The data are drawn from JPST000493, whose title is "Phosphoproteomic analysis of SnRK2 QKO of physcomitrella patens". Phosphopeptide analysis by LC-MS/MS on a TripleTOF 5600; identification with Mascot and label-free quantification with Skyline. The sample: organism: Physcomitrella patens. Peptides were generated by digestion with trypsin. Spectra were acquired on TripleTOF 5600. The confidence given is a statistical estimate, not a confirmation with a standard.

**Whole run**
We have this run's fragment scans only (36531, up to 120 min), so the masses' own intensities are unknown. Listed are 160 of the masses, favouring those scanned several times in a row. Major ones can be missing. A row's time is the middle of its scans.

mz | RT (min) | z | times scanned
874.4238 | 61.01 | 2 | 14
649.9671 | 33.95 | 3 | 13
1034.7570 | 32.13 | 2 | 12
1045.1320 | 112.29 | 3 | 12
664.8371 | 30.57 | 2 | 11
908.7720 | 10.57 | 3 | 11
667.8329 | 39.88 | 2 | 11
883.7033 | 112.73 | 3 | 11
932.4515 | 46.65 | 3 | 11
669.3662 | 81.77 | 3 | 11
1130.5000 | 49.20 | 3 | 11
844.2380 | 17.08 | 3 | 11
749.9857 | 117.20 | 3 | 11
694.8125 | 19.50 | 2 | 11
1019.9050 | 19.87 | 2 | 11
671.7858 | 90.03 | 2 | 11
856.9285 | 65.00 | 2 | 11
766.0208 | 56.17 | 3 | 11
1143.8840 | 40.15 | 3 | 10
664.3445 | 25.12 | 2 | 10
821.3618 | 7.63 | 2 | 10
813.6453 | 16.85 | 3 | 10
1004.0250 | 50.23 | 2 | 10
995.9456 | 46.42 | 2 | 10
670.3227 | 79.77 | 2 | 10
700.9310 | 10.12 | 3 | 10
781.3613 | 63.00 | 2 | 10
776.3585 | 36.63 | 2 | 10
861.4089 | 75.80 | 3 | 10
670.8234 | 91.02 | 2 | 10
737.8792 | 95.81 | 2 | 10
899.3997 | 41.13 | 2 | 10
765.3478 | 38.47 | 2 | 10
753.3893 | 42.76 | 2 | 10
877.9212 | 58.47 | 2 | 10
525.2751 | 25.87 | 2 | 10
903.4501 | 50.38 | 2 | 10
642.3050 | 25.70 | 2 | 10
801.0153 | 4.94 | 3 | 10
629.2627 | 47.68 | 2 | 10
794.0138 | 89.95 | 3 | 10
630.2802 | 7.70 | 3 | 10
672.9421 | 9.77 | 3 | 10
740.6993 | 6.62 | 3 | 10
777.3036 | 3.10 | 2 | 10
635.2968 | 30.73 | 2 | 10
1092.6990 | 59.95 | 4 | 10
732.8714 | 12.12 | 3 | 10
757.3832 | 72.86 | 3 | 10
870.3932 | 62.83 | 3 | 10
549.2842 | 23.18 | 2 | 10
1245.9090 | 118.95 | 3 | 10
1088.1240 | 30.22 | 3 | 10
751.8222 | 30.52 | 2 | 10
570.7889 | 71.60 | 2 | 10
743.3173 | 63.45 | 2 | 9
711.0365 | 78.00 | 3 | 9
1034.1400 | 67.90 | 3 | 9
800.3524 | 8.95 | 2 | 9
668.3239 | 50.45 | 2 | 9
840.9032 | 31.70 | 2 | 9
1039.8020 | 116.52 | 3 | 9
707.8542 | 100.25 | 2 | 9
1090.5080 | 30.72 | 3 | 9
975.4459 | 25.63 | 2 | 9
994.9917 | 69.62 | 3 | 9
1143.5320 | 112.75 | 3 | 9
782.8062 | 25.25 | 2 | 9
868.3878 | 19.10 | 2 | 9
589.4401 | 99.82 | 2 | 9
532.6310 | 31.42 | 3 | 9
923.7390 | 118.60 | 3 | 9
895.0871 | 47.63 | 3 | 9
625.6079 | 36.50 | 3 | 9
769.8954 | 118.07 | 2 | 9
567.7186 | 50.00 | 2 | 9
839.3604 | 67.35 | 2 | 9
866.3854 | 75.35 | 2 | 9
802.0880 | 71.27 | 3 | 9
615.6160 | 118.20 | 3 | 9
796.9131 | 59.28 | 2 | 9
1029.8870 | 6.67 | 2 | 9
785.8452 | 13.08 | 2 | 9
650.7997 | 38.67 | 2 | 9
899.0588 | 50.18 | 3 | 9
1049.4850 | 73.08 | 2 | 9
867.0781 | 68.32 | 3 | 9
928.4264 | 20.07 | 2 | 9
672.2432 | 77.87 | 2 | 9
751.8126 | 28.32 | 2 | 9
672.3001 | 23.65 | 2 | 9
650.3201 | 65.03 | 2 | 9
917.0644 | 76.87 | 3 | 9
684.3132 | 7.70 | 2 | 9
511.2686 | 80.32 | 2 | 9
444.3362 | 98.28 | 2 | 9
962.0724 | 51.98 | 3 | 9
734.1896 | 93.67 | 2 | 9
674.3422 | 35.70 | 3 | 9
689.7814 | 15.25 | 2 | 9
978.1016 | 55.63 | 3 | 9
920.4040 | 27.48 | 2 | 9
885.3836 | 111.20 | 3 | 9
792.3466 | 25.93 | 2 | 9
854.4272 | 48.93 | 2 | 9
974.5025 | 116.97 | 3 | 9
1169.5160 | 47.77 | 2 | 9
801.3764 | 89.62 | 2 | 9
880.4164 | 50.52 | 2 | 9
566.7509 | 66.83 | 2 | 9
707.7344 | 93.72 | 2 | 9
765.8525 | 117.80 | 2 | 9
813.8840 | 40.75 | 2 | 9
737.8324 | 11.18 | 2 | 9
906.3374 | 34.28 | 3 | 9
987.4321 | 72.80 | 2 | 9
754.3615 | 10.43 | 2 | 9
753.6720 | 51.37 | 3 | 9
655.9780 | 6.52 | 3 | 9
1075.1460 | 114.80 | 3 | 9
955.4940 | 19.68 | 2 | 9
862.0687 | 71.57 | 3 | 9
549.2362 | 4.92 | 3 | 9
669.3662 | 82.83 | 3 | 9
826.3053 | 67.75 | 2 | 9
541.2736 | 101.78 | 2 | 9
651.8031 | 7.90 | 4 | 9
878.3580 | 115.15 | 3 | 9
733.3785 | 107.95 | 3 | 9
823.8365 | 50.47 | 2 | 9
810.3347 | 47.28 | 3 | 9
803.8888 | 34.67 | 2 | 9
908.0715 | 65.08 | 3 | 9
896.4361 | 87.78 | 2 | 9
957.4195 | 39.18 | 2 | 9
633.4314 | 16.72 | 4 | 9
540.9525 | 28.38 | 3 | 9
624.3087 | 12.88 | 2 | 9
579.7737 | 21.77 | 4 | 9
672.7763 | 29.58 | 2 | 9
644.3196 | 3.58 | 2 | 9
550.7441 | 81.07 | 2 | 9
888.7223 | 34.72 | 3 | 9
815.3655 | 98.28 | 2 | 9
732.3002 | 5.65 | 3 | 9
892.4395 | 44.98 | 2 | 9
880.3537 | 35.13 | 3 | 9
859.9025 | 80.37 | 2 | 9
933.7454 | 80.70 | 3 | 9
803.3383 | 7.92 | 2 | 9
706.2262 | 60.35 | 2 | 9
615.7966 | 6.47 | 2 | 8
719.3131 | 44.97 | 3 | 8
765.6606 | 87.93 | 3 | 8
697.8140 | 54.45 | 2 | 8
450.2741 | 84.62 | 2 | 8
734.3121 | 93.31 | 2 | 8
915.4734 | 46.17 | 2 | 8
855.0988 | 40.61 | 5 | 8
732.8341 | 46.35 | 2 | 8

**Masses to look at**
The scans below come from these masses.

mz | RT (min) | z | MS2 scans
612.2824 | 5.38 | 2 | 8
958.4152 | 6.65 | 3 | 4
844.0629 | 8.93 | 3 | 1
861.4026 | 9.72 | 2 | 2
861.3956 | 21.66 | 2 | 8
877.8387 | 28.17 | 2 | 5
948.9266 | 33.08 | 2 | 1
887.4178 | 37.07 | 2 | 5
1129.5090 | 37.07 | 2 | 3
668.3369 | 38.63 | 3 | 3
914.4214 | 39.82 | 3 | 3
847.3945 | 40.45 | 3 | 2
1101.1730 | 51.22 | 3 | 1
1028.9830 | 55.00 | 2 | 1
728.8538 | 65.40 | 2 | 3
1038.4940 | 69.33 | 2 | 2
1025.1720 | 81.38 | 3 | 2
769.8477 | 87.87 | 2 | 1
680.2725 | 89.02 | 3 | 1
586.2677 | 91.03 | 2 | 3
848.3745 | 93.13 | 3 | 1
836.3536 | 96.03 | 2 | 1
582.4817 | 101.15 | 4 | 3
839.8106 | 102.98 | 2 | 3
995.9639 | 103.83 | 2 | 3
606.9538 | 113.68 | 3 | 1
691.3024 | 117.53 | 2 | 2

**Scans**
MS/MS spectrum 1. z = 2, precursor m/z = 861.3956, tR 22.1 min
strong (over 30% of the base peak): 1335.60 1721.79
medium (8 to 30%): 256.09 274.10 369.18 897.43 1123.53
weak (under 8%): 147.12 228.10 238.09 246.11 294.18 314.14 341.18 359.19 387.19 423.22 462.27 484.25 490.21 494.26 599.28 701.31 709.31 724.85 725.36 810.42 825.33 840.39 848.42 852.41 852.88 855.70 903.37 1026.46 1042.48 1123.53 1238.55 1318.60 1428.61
Peptide matches: {"DGTLPDPESTTNAEFK": "99%"}
Fragment ions: 246.11 = a3 | 256.09 = b3-H2O | 274.10 = b3 | 294.18 = y2 | 359.19 = a4 | 369.18 = b4-H2O | 387.19 = b4 | 494.26 = y4 | 599.28 = b6 | 724.85 = y13^2 | 852.41 = parent-H2O^2 | 852.88 = parent-NH3^2 | 897.43 = y8 | 1026.46 = y9 | 1123.53 = y10 | 1238.55 = y11 | 1318.60 = y12-NH3 | 1335.60 = y12 | 1428.61 = b14 | 1721.79 = parent

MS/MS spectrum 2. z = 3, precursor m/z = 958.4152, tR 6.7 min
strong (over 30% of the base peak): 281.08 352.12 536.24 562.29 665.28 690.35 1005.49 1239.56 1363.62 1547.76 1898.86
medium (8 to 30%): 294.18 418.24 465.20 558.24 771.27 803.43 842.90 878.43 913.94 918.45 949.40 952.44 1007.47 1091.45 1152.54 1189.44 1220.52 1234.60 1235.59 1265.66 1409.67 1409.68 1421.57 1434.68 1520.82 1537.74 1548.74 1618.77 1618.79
Peptide matches: {"SASAS(ph)TADFEAAFQGLSM(ox)SDIQGSTAAR": "30%", "S(ph)ASASTADFEAAFQGLSM(ox)SDIQGSTAAR": "25%", "SAS(ph)ASTADFEAAFQGLSM(ox)SDIQGSTAAR": "25%", "SASAST(ph)ADFEAAFQGLSM(ox)SDIQGSTAAR": "15%"}
The doubt is over which residue is modified.
Fragment ions, taking the likeliest candidate: 418.24 = y4 | 558.24 = b7-H3PO4 | 562.29 = y6 | 690.35 = y7 | 803.43 = y8 | 842.90 = y16^2 | 878.43 = y17^2 | 913.94 = y18^2 | 918.45 = y9 | 949.40 = b10-H3PO4 | 1005.49 = y10 | 1091.45 = b12-H3PO4 | 1152.54 = y11 | 1189.44 = b12 | 1239.56 = y12 | 1409.67 = y14 | 1537.74 = y15

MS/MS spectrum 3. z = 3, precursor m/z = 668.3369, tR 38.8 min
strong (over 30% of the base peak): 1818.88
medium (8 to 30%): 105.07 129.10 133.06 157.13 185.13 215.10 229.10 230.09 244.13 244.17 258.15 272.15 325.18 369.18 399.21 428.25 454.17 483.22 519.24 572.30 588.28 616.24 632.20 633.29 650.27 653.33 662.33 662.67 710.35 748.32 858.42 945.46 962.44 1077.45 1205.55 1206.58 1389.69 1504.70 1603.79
Peptide matches: {"LASQVDAIKDTLDNDEQK": "99%"}
Fragment ions: 129.10 = y1-H2O | 157.13 = a2 | 185.13 = b2 | 244.17 = a3 | 258.15 = y2-NH3 | 428.25 = internal DAIK | 519.24 = y4 | 633.29 = y5 | 662.33 = parent-H2O^3 | 662.67 = parent-NH3^3 | 748.32 = y6 | 945.46 = y17^2 | 962.44 = y8 | 1205.55 = y10 | 1389.69 = y12 | 1504.70 = y13 | 1603.79 = y14 | 1818.88 = y16

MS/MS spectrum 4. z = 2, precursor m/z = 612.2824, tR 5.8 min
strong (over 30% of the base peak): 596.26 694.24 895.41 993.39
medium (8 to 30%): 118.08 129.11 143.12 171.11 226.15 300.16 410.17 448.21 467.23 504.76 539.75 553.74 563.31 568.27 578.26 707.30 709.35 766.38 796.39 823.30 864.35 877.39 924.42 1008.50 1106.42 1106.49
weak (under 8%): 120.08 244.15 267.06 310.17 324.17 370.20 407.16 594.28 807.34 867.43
Peptide matches: {"GLEPKGS(ph)DEIV": "99%"}
Fragment ions: 118.08 = y1 | 143.12 = a2 | 171.11 = b2 | 226.15 = internal PK | 300.16 = b3 | 448.21 = b9-H3PO4^2 | 553.74 = b10^2 | 694.24 = internal PKGS(ph)DE | 766.38 = b8-H3PO4 | 864.35 = b8 | 895.41 = b9-H3PO4 | 924.42 = y8 | 993.39 = b9 | 1008.50 = b10-H3PO4 | 1106.49 = b10

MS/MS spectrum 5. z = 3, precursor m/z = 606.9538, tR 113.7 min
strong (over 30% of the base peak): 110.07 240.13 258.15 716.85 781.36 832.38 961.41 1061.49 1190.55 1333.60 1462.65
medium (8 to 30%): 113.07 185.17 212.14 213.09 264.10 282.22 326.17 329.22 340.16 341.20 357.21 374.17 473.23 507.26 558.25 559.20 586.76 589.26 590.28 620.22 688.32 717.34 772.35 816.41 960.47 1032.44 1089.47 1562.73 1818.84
Peptide matches: {"GSIVGSQTGAVLC(gsh)GHK": "35%"}
Fragment ions: 110.07 = H immonium | 240.13 = b3-H2O | 258.15 = b3 | 329.22 = a4 | 341.20 = y3 | 357.21 = b4 | 586.76 = y9-H2O^2 | 772.35 = y13-H2O^2 | 781.36 = y13^2 | 961.41 = y6 | 1032.44 = y7 | 1089.47 = y8 | 1190.55 = y9 | 1462.65 = y12

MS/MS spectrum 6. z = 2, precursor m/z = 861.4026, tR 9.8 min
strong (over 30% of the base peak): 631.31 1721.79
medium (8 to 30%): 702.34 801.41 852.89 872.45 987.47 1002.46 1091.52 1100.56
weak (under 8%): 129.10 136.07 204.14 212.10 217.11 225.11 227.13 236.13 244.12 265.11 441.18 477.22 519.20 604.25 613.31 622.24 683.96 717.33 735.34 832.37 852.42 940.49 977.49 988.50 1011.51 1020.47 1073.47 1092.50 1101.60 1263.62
Peptide matches: {"GADGGTYIDAVAPGGSADK": "90%"}
Fragment ions: 441.18 = b6-H2O | 622.24 = b7 | 631.31 = y7 | 702.34 = y8 | 717.33 = b8-H2O | 735.34 = b8 | 801.41 = y9 | 852.89 = parent-NH3^2 | 872.45 = y10 | 987.47 = y11 | 1002.46 = b11-H2O | 1020.47 = b11 | 1091.52 = b12 | 1100.56 = y12 | 1263.62 = y13 | 1721.79 = parent

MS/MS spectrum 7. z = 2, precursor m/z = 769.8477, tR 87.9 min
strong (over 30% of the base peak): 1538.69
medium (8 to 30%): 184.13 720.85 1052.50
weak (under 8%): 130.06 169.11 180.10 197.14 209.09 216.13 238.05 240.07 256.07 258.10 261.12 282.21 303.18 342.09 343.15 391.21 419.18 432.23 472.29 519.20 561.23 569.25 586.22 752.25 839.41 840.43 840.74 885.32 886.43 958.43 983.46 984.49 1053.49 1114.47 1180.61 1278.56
Peptide matches: {"LM(ox)KS(ph)PDPLEEQR": "99%"}
Fragment ions: 261.12 = b2 | 303.18 = y2 | 432.23 = y3 | 720.85 = parent-H3PO4^2 | 886.43 = y7 | 983.46 = y8 | 1052.50 = y9-H3PO4 | 1180.61 = y10-H3PO4 | 1278.56 = y10 | 1538.69 = parent

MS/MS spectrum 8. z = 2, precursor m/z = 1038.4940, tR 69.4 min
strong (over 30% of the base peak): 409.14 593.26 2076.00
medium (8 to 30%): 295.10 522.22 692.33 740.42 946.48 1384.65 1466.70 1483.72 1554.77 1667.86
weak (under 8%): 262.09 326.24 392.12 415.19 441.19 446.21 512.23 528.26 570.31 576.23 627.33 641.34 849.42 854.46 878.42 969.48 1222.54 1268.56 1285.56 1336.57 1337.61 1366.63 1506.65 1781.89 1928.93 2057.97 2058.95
Peptide matches: {"LIVDEAVNDDNSVVALNM(ox)E": "99%"}
Fragment ions: 295.10 = y2 | 392.12 = y3-NH3 | 409.14 = y3 | 446.21 = internal ALNM(ox) | 522.22 = y4 | 570.31 = b5 | 576.23 = y5-NH3 | 593.26 = y5 | 641.34 = b6 | 692.33 = y6 | 740.42 = b7 | 854.46 = b8 | 878.42 = y8 | 969.48 = b9 | 1222.54 = y11 | 1268.56 = b12-NH3 | 1336.57 = y12 | 1366.63 = b13-H2O | 1384.65 = b13 | 1466.70 = b14-NH3 | 1483.72 = b14 | 1506.65 = y14 | 1554.77 = b15 | 1667.86 = b16 | 1781.89 = b17 | 1928.93 = b18

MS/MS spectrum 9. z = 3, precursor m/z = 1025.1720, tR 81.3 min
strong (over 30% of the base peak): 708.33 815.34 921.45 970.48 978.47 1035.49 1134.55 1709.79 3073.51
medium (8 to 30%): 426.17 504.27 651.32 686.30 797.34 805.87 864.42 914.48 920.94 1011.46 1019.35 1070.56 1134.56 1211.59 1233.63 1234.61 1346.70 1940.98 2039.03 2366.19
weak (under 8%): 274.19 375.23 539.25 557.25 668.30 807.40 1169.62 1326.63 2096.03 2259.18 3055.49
Peptide matches: {"EAGADLEEPVTVDNSTVLVVGGGGVGM(ox)ETVR": "99%"}
Fragment ions: 274.19 = y2 | 375.23 = y3 | 426.17 = b5-H2O | 504.27 = y4 | 539.25 = b6-H2O | 557.25 = b6 | 651.32 = y5 | 668.30 = b7-H2O | 686.30 = b7 | 708.33 = y6 | 797.34 = b8-H2O | 807.40 = y7 | 815.34 = b8 | 864.42 = y8 | 921.45 = y9 | 978.47 = y10 | 1011.46 = b10 | 1035.49 = y11 | 1070.56 = y12-CH4SO | 1134.55 = y12 | 1211.59 = b12 | 1233.63 = y13 | 1326.63 = b13 | 1346.70 = y14 | 1709.79 = b17-H2O | 2039.03 = b20 | 2096.03 = b21 | 2259.18 = y23 | 2366.19 = b25 | 3073.51 = parent

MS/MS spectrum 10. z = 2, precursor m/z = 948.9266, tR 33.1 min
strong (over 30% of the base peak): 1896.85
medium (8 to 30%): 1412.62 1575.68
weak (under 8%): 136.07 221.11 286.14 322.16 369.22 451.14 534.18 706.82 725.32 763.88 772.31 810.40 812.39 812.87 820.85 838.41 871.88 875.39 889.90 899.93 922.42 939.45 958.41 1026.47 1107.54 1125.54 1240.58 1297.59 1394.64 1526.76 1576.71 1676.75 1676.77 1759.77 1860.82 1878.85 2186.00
Peptide matches: {"DGTSLHNLTSVDGDYTTT": "99%"}
Fragment ions: 136.07 = Y immonium | 221.11 = y2 | 322.16 = y3 | 706.82 = b14^2 | 725.32 = b7 | 772.31 = y7 | 812.39 = y15^2 | 838.41 = b8 | 922.42 = b9-NH3 | 939.45 = b9 | 958.41 = y9 | 1026.47 = b10 | 1107.54 = b11-H2O | 1125.54 = b11 | 1240.58 = b12 | 1297.59 = b13 | 1394.64 = b14-H2O | 1412.62 = b14 | 1575.68 = b15 | 1676.75 = b16 | 1759.77 = b17-H2O | 1896.85 = parent

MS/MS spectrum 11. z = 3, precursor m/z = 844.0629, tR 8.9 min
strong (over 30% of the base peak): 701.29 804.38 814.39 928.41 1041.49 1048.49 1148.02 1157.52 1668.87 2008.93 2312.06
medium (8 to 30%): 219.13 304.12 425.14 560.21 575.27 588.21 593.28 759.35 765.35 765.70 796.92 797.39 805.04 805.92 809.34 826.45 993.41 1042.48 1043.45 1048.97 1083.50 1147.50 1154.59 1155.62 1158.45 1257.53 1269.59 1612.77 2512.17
Peptide matches: {"DGHDYLINLIDSPGHVDFSSEVT": "90%"}
Fragment ions: 219.13 = y2 | 425.14 = b4 | 560.21 = a5 | 588.21 = b5 | 701.29 = b6 | 814.39 = b7 | 928.41 = b8 | 1041.49 = b9 | 1048.49 = b19^2 | 1083.50 = b20-NH3^2 | 1147.50 = b21-H2O^2 | 1148.02 = b21-NH3^2 | 1154.59 = b10 | 2008.93 = b18 | 2312.06 = b21

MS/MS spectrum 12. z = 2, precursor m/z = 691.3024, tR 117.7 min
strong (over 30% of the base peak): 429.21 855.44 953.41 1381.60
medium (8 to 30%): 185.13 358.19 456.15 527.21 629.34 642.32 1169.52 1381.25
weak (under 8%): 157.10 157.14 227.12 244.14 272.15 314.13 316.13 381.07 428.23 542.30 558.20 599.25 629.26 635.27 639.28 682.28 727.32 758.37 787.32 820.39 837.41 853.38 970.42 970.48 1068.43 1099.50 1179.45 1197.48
Peptide matches: {"LAEDPESLAGGS(ph)R": "99%"}
Fragment ions: 185.13 = b2 | 244.14 = y2-H3PO4 | 358.19 = y4-H3PO4 | 428.23 = y9-H3PO4^2 | 456.15 = y4 | 542.30 = y6-H3PO4 | 599.25 = y11^2 | 629.34 = y7-H3PO4 | 642.32 = parent-H3PO4^2 | 727.32 = y7 | 758.37 = y8-H3PO4 | 837.41 = b8-H2O | 855.44 = y9-H3PO4 | 953.41 = y9 | 970.48 = y10-H3PO4 | 1068.43 = y10 | 1099.50 = y11-H3PO4 | 1179.45 = y11-H2O | 1197.48 = y11 | 1381.60 = parent

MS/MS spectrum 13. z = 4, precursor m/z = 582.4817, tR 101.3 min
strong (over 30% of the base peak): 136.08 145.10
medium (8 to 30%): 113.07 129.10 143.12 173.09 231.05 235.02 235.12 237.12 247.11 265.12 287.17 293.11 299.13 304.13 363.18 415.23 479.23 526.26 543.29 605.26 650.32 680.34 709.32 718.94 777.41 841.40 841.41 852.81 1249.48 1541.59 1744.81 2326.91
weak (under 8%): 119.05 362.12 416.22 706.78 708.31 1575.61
Peptide matches: no confident match

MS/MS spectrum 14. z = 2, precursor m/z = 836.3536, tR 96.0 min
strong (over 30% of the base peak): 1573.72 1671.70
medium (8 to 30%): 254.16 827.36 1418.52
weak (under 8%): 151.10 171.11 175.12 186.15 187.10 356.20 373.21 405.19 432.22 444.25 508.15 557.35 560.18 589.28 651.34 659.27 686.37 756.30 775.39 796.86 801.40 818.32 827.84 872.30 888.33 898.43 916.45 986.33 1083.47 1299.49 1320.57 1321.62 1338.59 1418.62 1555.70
Peptide matches: {"RPGYDS(ph)DDELAPTR": "95%"}
Fragment ions: 175.12 = y1 | 254.16 = b2 | 356.20 = y3-NH3 | 373.21 = y3 | 444.25 = y4 | 557.35 = y5 | 589.28 = b5 | 686.37 = y6 | 801.40 = y7 | 827.36 = parent-H2O^2 | 827.84 = parent-NH3^2 | 888.33 = b8-H3PO4 | 898.43 = y8-H2O | 916.45 = y8 | 986.33 = b8 | 1299.49 = b11 | 1320.57 = y12-H3PO4 | 1418.52 = y12 | 1671.70 = parent

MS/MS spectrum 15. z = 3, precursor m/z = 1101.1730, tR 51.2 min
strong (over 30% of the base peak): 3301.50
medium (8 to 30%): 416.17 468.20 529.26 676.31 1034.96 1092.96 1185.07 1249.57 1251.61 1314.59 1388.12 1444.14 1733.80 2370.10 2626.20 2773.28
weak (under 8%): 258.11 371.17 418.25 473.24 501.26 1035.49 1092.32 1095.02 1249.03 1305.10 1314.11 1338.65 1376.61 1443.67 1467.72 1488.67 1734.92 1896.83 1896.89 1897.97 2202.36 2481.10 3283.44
Peptide matches: {"ASQELFEQSNVTAYHEESPTEETEGYVVK": "90%"}
Fragment ions: 416.17 = b4 | 529.26 = b5 | 1034.96 = y18^2 | 1035.49 = y9-H2O | 1185.07 = y21^2 | 1251.61 = y11 | 1305.10 = y23-NH3^2 | 1338.65 = y12 | 1443.67 = y25^2 | 1733.80 = y15 | 1896.83 = y16 | 2626.20 = y23 | 2773.28 = y24 | 3301.50 = parent

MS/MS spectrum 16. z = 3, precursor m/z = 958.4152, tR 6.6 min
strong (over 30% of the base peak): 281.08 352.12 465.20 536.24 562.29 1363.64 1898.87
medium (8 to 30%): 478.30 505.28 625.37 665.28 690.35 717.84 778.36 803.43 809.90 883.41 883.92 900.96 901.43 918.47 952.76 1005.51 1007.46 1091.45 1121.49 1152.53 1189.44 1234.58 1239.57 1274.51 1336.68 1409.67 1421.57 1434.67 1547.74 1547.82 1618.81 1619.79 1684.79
Peptide matches: {"S(ph)ASASTADFEAAFQGLSM(ox)SDIQGSTAAR": "35%", "SASAS(ph)TADFEAAFQGLSM(ox)SDIQGSTAAR": "25%", "SAS(ph)ASTADFEAAFQGLSM(ox)SDIQGSTAAR": "20%", "SASAST(ph)ADFEAAFQGLSM(ox)SDIQGSTAAR": "10%"}
The doubt is over which residue is modified.
Fragment ions, taking the likeliest candidate: 562.29 = y6 | 690.35 = y7 | 803.43 = y8 | 901.43 = y9-NH3 | 918.47 = y9 | 1005.51 = y10 | 1091.45 = b12-H3PO4 | 1152.53 = y11 | 1189.44 = b12 | 1239.57 = y12 | 1409.67 = y14 | 1684.79 = y16

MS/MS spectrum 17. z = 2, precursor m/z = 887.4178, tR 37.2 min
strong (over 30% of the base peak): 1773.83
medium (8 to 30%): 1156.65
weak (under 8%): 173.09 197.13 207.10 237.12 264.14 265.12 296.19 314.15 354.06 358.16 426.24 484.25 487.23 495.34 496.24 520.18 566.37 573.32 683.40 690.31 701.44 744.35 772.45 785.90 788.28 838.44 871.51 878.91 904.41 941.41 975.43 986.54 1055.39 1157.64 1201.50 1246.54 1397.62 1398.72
Peptide matches: {"TYS(ph)GEGLDVAKPVVATS": "95%"}
Fragment ions: 207.10 = y2 | 237.12 = a2 | 265.12 = b2 | 354.06 = internal S(ph)GE | 573.32 = y6 | 683.40 = y7-H2O | 690.31 = b7-H3PO4 | 772.45 = y8 | 785.90 = b16-H3PO4^2 | 788.28 = b7 | 838.44 = parent-H3PO4^2 | 871.51 = y9 | 878.91 = parent-NH3^2 | 904.41 = b9-H3PO4 | 975.43 = b10-H3PO4 | 986.54 = y10 | 1055.39 = b10-H2O | 1156.65 = y12 | 1201.50 = b11 | 1397.62 = b13 | 1398.72 = b14-H3PO4

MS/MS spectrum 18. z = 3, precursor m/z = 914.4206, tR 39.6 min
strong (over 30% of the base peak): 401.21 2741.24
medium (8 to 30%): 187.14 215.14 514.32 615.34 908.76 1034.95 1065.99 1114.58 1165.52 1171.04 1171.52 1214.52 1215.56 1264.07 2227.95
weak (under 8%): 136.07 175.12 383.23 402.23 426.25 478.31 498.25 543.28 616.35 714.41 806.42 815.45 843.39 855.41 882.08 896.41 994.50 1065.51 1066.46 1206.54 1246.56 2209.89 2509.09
Peptide matches: {"TIVSLC(cam)NEDSNARS(ph)PSDTVTIPER": "70%", "TIVSLC(cam)NEDS(ph)NARSPSDTVTIPER": "15%"}
The doubt is over which residue is modified.
Fragment ions, taking the likeliest candidate: 175.12 = y1 | 187.14 = a2 | 215.14 = b2 | 383.23 = b4-H2O | 401.21 = y3 | 514.32 = b5 | 615.34 = y5 | 714.41 = y6 | 806.42 = y15-H3PO4^2 | 815.45 = y7 | 855.41 = y15^2 | 908.76 = parent-NH3^3 | 1114.58 = y10 | 1165.52 = y21-H3PO4^2 | 1171.04 = b21^2 | 1214.52 = y21^2 | 1264.07 = y22^2 | 2209.89 = y19-H2O | 2227.95 = b20 | 2509.09 = y22-H2O | 2741.24 = parent

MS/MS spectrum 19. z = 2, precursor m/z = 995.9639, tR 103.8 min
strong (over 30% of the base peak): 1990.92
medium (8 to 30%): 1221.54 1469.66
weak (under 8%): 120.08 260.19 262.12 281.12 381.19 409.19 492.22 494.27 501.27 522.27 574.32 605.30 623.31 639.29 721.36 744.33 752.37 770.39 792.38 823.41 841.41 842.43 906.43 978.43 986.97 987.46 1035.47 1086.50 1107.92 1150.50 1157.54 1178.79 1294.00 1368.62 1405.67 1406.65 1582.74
Peptide matches: {"GFGFITFADENAM(ox)NEAIK": "99%"}
Fragment ions: 120.08 = F immonium | 262.12 = b3 | 409.19 = b4 | 494.27 = a5 | 522.27 = b5 | 574.32 = y5 | 605.30 = b6-H2O | 623.31 = b6 | 721.36 = y6 | 752.37 = b7-H2O | 770.39 = b7 | 792.38 = y7 | 823.41 = b8-H2O | 841.41 = b8 | 906.43 = y8 | 986.97 = parent-H2O^2 | 987.46 = parent-NH3^2 | 1035.47 = y9 | 1086.50 = y10-CH4SO | 1150.50 = y10 | 1157.54 = y11-CH4SO | 1221.54 = y11 | 1368.62 = y12 | 1469.66 = y13 | 1582.74 = y14 | 1990.92 = parent

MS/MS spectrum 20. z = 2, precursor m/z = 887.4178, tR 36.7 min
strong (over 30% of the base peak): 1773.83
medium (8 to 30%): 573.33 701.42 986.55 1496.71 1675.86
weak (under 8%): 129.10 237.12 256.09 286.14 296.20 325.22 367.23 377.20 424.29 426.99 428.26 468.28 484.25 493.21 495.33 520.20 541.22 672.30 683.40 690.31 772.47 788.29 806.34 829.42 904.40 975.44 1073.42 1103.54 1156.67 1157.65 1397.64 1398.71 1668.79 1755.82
The same precursor as scan 17. A modification may sit on another residue here, which would move the fragments between the two sites. The peaks in common include that scan's b7, b13, y6, y10 and y12.
Peptide matches: {"T(ph)YSGEGLDVAKPVVATS": "60%", "TYS(ph)GEGLDVAKPVVATS": "40%"}
The doubt is over which residue is modified.
Fragment ions, taking the likeliest candidate: 296.20 = internal PVV | 325.22 = internal KPV | 367.23 = internal PVVA | 377.20 = y4 | 424.29 = internal KPVV | 520.20 = b5-H3PO4 | 573.33 = y6 | 683.40 = y7-H2O | 690.31 = b7-H3PO4 | 701.42 = y7 | 788.29 = b7 | 904.40 = b9-H3PO4 | 975.44 = b10-H3PO4 | 986.55 = y10 | 1073.42 = b10 | 1103.54 = b11-H3PO4 | 1156.67 = y12 | 1397.64 = b13 | 1398.71 = b14-H3PO4 | 1496.71 = b14 | 1668.79 = b16 | 1773.83 = parent

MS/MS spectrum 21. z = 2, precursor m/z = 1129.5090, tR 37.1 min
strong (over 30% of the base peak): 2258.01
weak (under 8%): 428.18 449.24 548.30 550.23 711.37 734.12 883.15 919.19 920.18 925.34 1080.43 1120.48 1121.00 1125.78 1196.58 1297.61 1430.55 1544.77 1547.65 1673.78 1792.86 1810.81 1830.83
Peptide matches: {"GTGPDSAEM(ox)VTDEGAIYVTSNK": "90%"}
Fragment ions: 428.18 = b5 | 449.24 = y4 | 548.30 = y5 | 711.37 = y6 | 1121.00 = parent-NH3^2 | 1196.58 = y11 | 1297.61 = y12 | 1547.65 = b16 | 1830.83 = y17 | 2258.01 = parent

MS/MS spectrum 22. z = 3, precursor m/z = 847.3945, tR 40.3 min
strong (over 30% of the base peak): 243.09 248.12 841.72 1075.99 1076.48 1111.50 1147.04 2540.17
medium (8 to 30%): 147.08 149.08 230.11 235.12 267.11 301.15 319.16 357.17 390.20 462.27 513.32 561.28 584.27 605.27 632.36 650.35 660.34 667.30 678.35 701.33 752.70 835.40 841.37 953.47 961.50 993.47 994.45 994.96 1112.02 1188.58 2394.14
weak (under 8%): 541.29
Peptide matches: {"HPSLSGVPEGM(ox)WAVGGHSAGGYAATQ": "85%"}
Fragment ions: 147.08 = y1 | 235.12 = b2 | 248.12 = y2 | 301.15 = y3-H2O | 319.16 = y3 | 390.20 = y4 | 561.28 = b6-H2O | 660.34 = b7-H2O | 667.30 = y7 | 678.35 = b7 | 841.37 = parent-H2O^3 | 841.72 = parent-NH3^3 | 994.45 = b21^2 | 1075.99 = b22^2 | 1076.48 = y12 | 1111.50 = b23^2 | 1147.04 = b24^2

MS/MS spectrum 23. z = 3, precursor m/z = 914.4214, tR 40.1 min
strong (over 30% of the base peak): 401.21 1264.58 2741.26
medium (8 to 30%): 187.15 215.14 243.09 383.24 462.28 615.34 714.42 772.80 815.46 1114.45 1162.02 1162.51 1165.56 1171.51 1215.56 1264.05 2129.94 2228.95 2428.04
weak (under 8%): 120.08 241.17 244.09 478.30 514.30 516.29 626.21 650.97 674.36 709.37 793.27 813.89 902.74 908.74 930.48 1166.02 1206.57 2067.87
Peptide matches: {"TIVSLC(cam)NEDSNARS(ph)PSDTVTIPER": "65%", "TIVSLC(cam)NEDS(ph)NARSPSDTVTIPER": "10%", "TIVSLC(cam)NEDSNARSPS(ph)DTVTIPER": "10%"}
The doubt is over which residue is modified.
Fragment ions, taking the likeliest candidate: 215.14 = b2 | 383.24 = b4-H2O | 401.21 = y3 | 514.30 = y4 | 615.34 = y5 | 674.36 = b6 | 714.42 = y6 | 813.89 = b15-H3PO4^2 | 815.46 = y7 | 908.74 = parent-NH3^3 | 930.48 = y8 | 1114.45 = y19^2 | 1162.02 = b21-H2O^2 | 1162.51 = b21-NH3^2 | 1165.56 = y21-H3PO4^2 | 1264.05 = y22^2 | 2067.87 = y18 | 2129.94 = b20-H3PO4 | 2428.04 = y21

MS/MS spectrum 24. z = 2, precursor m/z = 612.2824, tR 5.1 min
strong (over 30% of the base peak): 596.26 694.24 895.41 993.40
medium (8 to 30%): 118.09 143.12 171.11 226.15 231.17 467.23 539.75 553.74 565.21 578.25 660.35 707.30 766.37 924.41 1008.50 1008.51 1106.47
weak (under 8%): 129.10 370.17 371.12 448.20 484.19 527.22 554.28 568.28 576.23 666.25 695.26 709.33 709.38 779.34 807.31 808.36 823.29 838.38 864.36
The same precursor as scan 4. The peaks in common include that scan's b2, b9, b10, b10^2, y1 and y8.
Peptide matches: {"GLEPKGS(ph)DEIV": "99%"}
Fragment ions: 118.09 = y1 | 143.12 = a2 | 171.11 = b2 | 226.15 = internal PK | 231.17 = y2 | 527.22 = y9^2 | 553.74 = b10^2 | 694.24 = internal PKGS(ph)DE | 766.37 = b8-H3PO4 | 895.41 = b9-H3PO4 | 924.41 = y8 | 993.40 = b9 | 1008.50 = b10-H3PO4 | 1106.47 = b10

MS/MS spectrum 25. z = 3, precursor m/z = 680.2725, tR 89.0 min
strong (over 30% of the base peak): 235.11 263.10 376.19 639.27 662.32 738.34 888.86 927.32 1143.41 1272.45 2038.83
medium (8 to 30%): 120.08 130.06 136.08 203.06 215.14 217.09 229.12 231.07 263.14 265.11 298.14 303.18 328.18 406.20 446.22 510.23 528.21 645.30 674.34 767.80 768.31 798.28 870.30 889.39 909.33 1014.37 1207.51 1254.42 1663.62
Peptide matches: {"DFLEYVESESC(gsh)EQR": "85%"}
Fragment ions: 120.08 = F immonium | 136.08 = Y immonium | 235.11 = a2 | 263.10 = b2 | 263.14 = internal YV | 303.18 = y2 | 376.19 = b3 | 767.80 = y10^2 | 888.86 = y12^2 | 909.33 = y5-H2O | 927.32 = y5 | 1143.41 = y7 | 1254.42 = y8-H2O | 1272.45 = y8 | 1663.62 = y11

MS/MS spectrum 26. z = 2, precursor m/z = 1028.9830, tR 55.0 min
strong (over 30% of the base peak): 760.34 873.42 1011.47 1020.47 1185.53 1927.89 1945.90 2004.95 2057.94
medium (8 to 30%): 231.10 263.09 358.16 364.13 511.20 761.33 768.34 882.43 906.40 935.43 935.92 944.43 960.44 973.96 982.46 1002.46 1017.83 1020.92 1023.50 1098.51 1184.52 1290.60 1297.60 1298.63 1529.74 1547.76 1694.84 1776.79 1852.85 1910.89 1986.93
Peptide matches: {"DLESSEVLSSELGSLFTED": "90%"}
Fragment ions: 263.09 = y2 | 358.16 = b3 | 364.13 = y3 | 511.20 = y4 | 760.34 = b7 | 768.34 = y7 | 873.42 = b8 | 960.44 = b9 | 1020.47 = parent-NH3^2 | 1184.52 = y11 | 1297.60 = y12

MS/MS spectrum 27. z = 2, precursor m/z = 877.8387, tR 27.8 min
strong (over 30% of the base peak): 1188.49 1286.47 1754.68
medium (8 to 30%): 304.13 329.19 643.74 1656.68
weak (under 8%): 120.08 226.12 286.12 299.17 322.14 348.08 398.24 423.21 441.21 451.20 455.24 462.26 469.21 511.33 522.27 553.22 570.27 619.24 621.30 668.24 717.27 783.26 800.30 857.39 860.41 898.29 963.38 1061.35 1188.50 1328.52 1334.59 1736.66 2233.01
Peptide matches: {"FSSFPQYDDDGS(ph)PGR": "99%"}
Fragment ions: 120.08 = F immonium | 226.12 = internal PQ | 304.13 = b3-H2O | 322.14 = b3 | 329.19 = y3 | 451.20 = b4-H2O | 455.24 = y5-H3PO4 | 469.21 = b4 | 553.22 = y5 | 570.27 = y6-H3PO4 | 619.24 = internal PQYDD | 643.74 = y11^2 | 668.24 = y6 | 717.27 = y12^2 | 783.26 = y7 | 800.30 = y8-H3PO4 | 857.39 = b7 | 898.29 = y8 | 963.38 = y9-H3PO4 | 1061.35 = y9 | 1188.49 = y11-H3PO4 | 1286.47 = y11 | 1328.52 = b12-H3PO4 | 1754.68 = parent

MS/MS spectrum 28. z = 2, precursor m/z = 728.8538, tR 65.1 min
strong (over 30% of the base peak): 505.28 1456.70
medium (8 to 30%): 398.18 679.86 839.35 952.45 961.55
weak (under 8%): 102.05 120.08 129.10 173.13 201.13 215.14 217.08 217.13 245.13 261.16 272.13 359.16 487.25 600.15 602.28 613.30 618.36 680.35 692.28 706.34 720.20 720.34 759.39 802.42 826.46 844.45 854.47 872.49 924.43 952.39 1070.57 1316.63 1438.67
Peptide matches: {"DRGS(ph)PVFLPFGGK": "99%"}
Fragment ions: 120.08 = F immonium | 129.10 = y1-H2O | 261.16 = y3 | 272.13 = b2 | 398.18 = b4-H3PO4 | 505.28 = y5 | 618.36 = y6 | 679.86 = parent-H3PO4^2 | 692.28 = b6 | 720.34 = parent-NH3^2 | 839.35 = b7 | 854.47 = b8-H3PO4 | 924.43 = a8 | 952.45 = b8 | 961.55 = y9 | 1456.70 = parent

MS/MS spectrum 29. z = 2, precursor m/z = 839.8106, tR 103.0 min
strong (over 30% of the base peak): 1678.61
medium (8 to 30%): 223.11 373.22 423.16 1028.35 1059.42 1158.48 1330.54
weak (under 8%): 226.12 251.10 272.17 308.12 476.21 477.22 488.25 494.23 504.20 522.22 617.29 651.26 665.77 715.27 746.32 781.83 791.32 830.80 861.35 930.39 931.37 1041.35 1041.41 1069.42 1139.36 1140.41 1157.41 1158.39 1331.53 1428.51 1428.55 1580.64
Peptide matches: {"SYGDVES(ph)DEEDTPR": "99%"}
Fragment ions: 223.11 = a2 | 251.10 = b2 | 272.17 = y2 | 308.12 = b3 | 373.22 = y3 | 423.16 = b4 | 488.25 = y4 | 504.20 = b5-H2O | 522.22 = b5 | 617.29 = y5 | 651.26 = b6 | 665.77 = y12-H3PO4^2 | 746.32 = y6 | 830.80 = parent-H2O^2 | 861.35 = y7 | 930.39 = y8-H3PO4 | 1028.35 = y8 | 1059.42 = y9-H3PO4 | 1157.41 = y9 | 1158.48 = y10-H3PO4 | 1330.54 = y12-H3PO4 | 1428.51 = y12 | 1678.61 = parent

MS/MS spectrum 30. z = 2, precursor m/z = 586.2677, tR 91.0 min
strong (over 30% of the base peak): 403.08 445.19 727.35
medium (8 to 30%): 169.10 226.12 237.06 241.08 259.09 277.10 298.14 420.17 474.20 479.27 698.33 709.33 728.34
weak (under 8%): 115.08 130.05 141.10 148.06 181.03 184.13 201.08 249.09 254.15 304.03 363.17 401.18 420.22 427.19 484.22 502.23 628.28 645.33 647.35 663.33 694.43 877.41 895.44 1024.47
Peptide matches: {"M(ox)TPQPGVPAEE": "99%"}
Fragment ions: 130.05 = y1-H2O | 141.10 = internal PA-CO | 148.06 = y1 | 169.10 = internal PA | 226.12 = internal PQ | 249.09 = b2 | 254.15 = internal PGV | 259.09 = y2-H2O | 277.10 = y2 | 298.14 = internal PAE | 445.19 = y4 | 474.20 = b4 | 628.28 = b6 | 698.33 = y7 | 709.33 = b7-H2O | 727.35 = b7 | 877.41 = b9-H2O | 895.44 = b9 | 1024.47 = b10

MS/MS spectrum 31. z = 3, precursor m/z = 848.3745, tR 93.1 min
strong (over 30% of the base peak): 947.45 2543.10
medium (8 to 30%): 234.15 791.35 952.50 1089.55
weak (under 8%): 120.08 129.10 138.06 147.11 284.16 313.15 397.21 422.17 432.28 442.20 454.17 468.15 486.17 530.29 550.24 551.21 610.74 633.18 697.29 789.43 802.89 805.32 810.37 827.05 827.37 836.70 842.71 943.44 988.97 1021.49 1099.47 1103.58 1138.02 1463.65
Peptide matches: {"NGPSM(ox)M(ox)PGGTEEAYHYIEDVVSK": "90%"}
Fragment ions: 129.10 = y1-H2O | 147.11 = y1 | 234.15 = y2 | 432.28 = y4 | 486.17 = b5-NH3 | 530.29 = y5-NH3 | 789.43 = y7 | 791.35 = y21^3 | 827.05 = parent-CH4SO^3 | 842.71 = parent-NH3^3 | 947.45 = y17^2 | 952.50 = y8 | 1089.55 = y9 | 1138.02 = y20^2 | 2543.10 = parent

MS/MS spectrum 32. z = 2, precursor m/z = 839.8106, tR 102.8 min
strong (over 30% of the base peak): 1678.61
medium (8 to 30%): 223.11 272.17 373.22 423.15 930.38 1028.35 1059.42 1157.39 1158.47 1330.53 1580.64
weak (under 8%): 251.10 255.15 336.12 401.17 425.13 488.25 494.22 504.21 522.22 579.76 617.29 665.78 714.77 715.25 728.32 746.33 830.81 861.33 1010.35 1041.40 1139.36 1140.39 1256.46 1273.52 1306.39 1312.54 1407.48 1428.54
The same precursor as scan 29 and at about the same time. Shared peaks include scan 29's y2, y3, y4, y5, y6, y8, y9 and y12.
Peptide matches: {"SYGDVES(ph)DEEDTPR": "99%"}
Fragment ions: 223.11 = a2 | 251.10 = b2 | 255.15 = y2-NH3 | 272.17 = y2 | 373.22 = y3 | 401.17 = internal GDVE | 423.15 = b4 | 488.25 = y4 | 504.21 = b5-H2O | 522.22 = b5 | 579.76 = y10-H3PO4^2 | 617.29 = y5 | 665.78 = y12-H3PO4^2 | 714.77 = y12^2 | 728.32 = y6-H2O | 746.33 = y6 | 830.81 = parent-H2O^2 | 930.38 = y8-H3PO4 | 1010.35 = y8-H2O | 1028.35 = y8 | 1059.42 = y9-H3PO4 | 1140.39 = y9-NH3 | 1157.39 = y9 | 1256.46 = y10 | 1273.52 = y11-H3PO4 | 1306.39 = b11 | 1330.53 = y12-H3PO4 | 1428.54 = y12 | 1678.61 = parent

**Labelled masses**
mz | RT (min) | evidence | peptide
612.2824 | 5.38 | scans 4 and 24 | GLEPKGS(ph)DEIV
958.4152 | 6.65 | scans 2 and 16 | S(ph)ASASTADFEAAFQGLSM(ox)SDIQGSTAAR (site uncertain)
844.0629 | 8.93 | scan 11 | DGHDYLINLIDSPGHVDFSSEVT
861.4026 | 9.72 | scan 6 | GADGGTYIDAVAPGGSADK
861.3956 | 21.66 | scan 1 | DGTLPDPESTTNAEFK
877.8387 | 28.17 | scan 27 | FSSFPQYDDDGS(ph)PGR
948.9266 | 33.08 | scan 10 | DGTSLHNLTSVDGDYTTT
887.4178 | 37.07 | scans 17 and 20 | TYS(ph)GEGLDVAKPVVATS
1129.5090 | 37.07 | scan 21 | GTGPDSAEM(ox)VTDEGAIYVTSNK
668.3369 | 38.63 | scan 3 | LASQVDAIKDTLDNDEQK
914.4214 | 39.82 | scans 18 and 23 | TIVSLC(cam)NEDSNARS(ph)PSDTVTIPER (site uncertain)
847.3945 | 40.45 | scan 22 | HPSLSGVPEGM(ox)WAVGGHSAGGYAATQ
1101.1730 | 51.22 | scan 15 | ASQELFEQSNVTAYHEESPTEETEGYVVK
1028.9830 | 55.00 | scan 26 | DLESSEVLSSELGSLFTED
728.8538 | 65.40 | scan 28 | DRGS(ph)PVFLPFGGK
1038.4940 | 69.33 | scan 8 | LIVDEAVNDDNSVVALNM(ox)E
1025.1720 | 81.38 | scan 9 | EAGADLEEPVTVDNSTVLVVGGGGVGM(ox)ETVR
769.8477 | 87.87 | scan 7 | LM(ox)KS(ph)PDPLEEQR
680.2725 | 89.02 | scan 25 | DFLEYVESESC(gsh)EQR
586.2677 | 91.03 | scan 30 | M(ox)TPQPGVPAEE
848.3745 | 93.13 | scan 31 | NGPSM(ox)M(ox)PGGTEEAYHYIEDVVSK
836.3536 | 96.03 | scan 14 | RPGYDS(ph)DDELAPTR
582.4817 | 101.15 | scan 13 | unknown
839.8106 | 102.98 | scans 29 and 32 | SYGDVES(ph)DEEDTPR
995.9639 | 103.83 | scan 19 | GFGFITFADENAM(ox)NEAIK
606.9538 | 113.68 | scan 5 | GSIVGSQTGAVLC(gsh)GHK (only a guess)
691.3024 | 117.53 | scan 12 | LAEDPESLAGGS(ph)R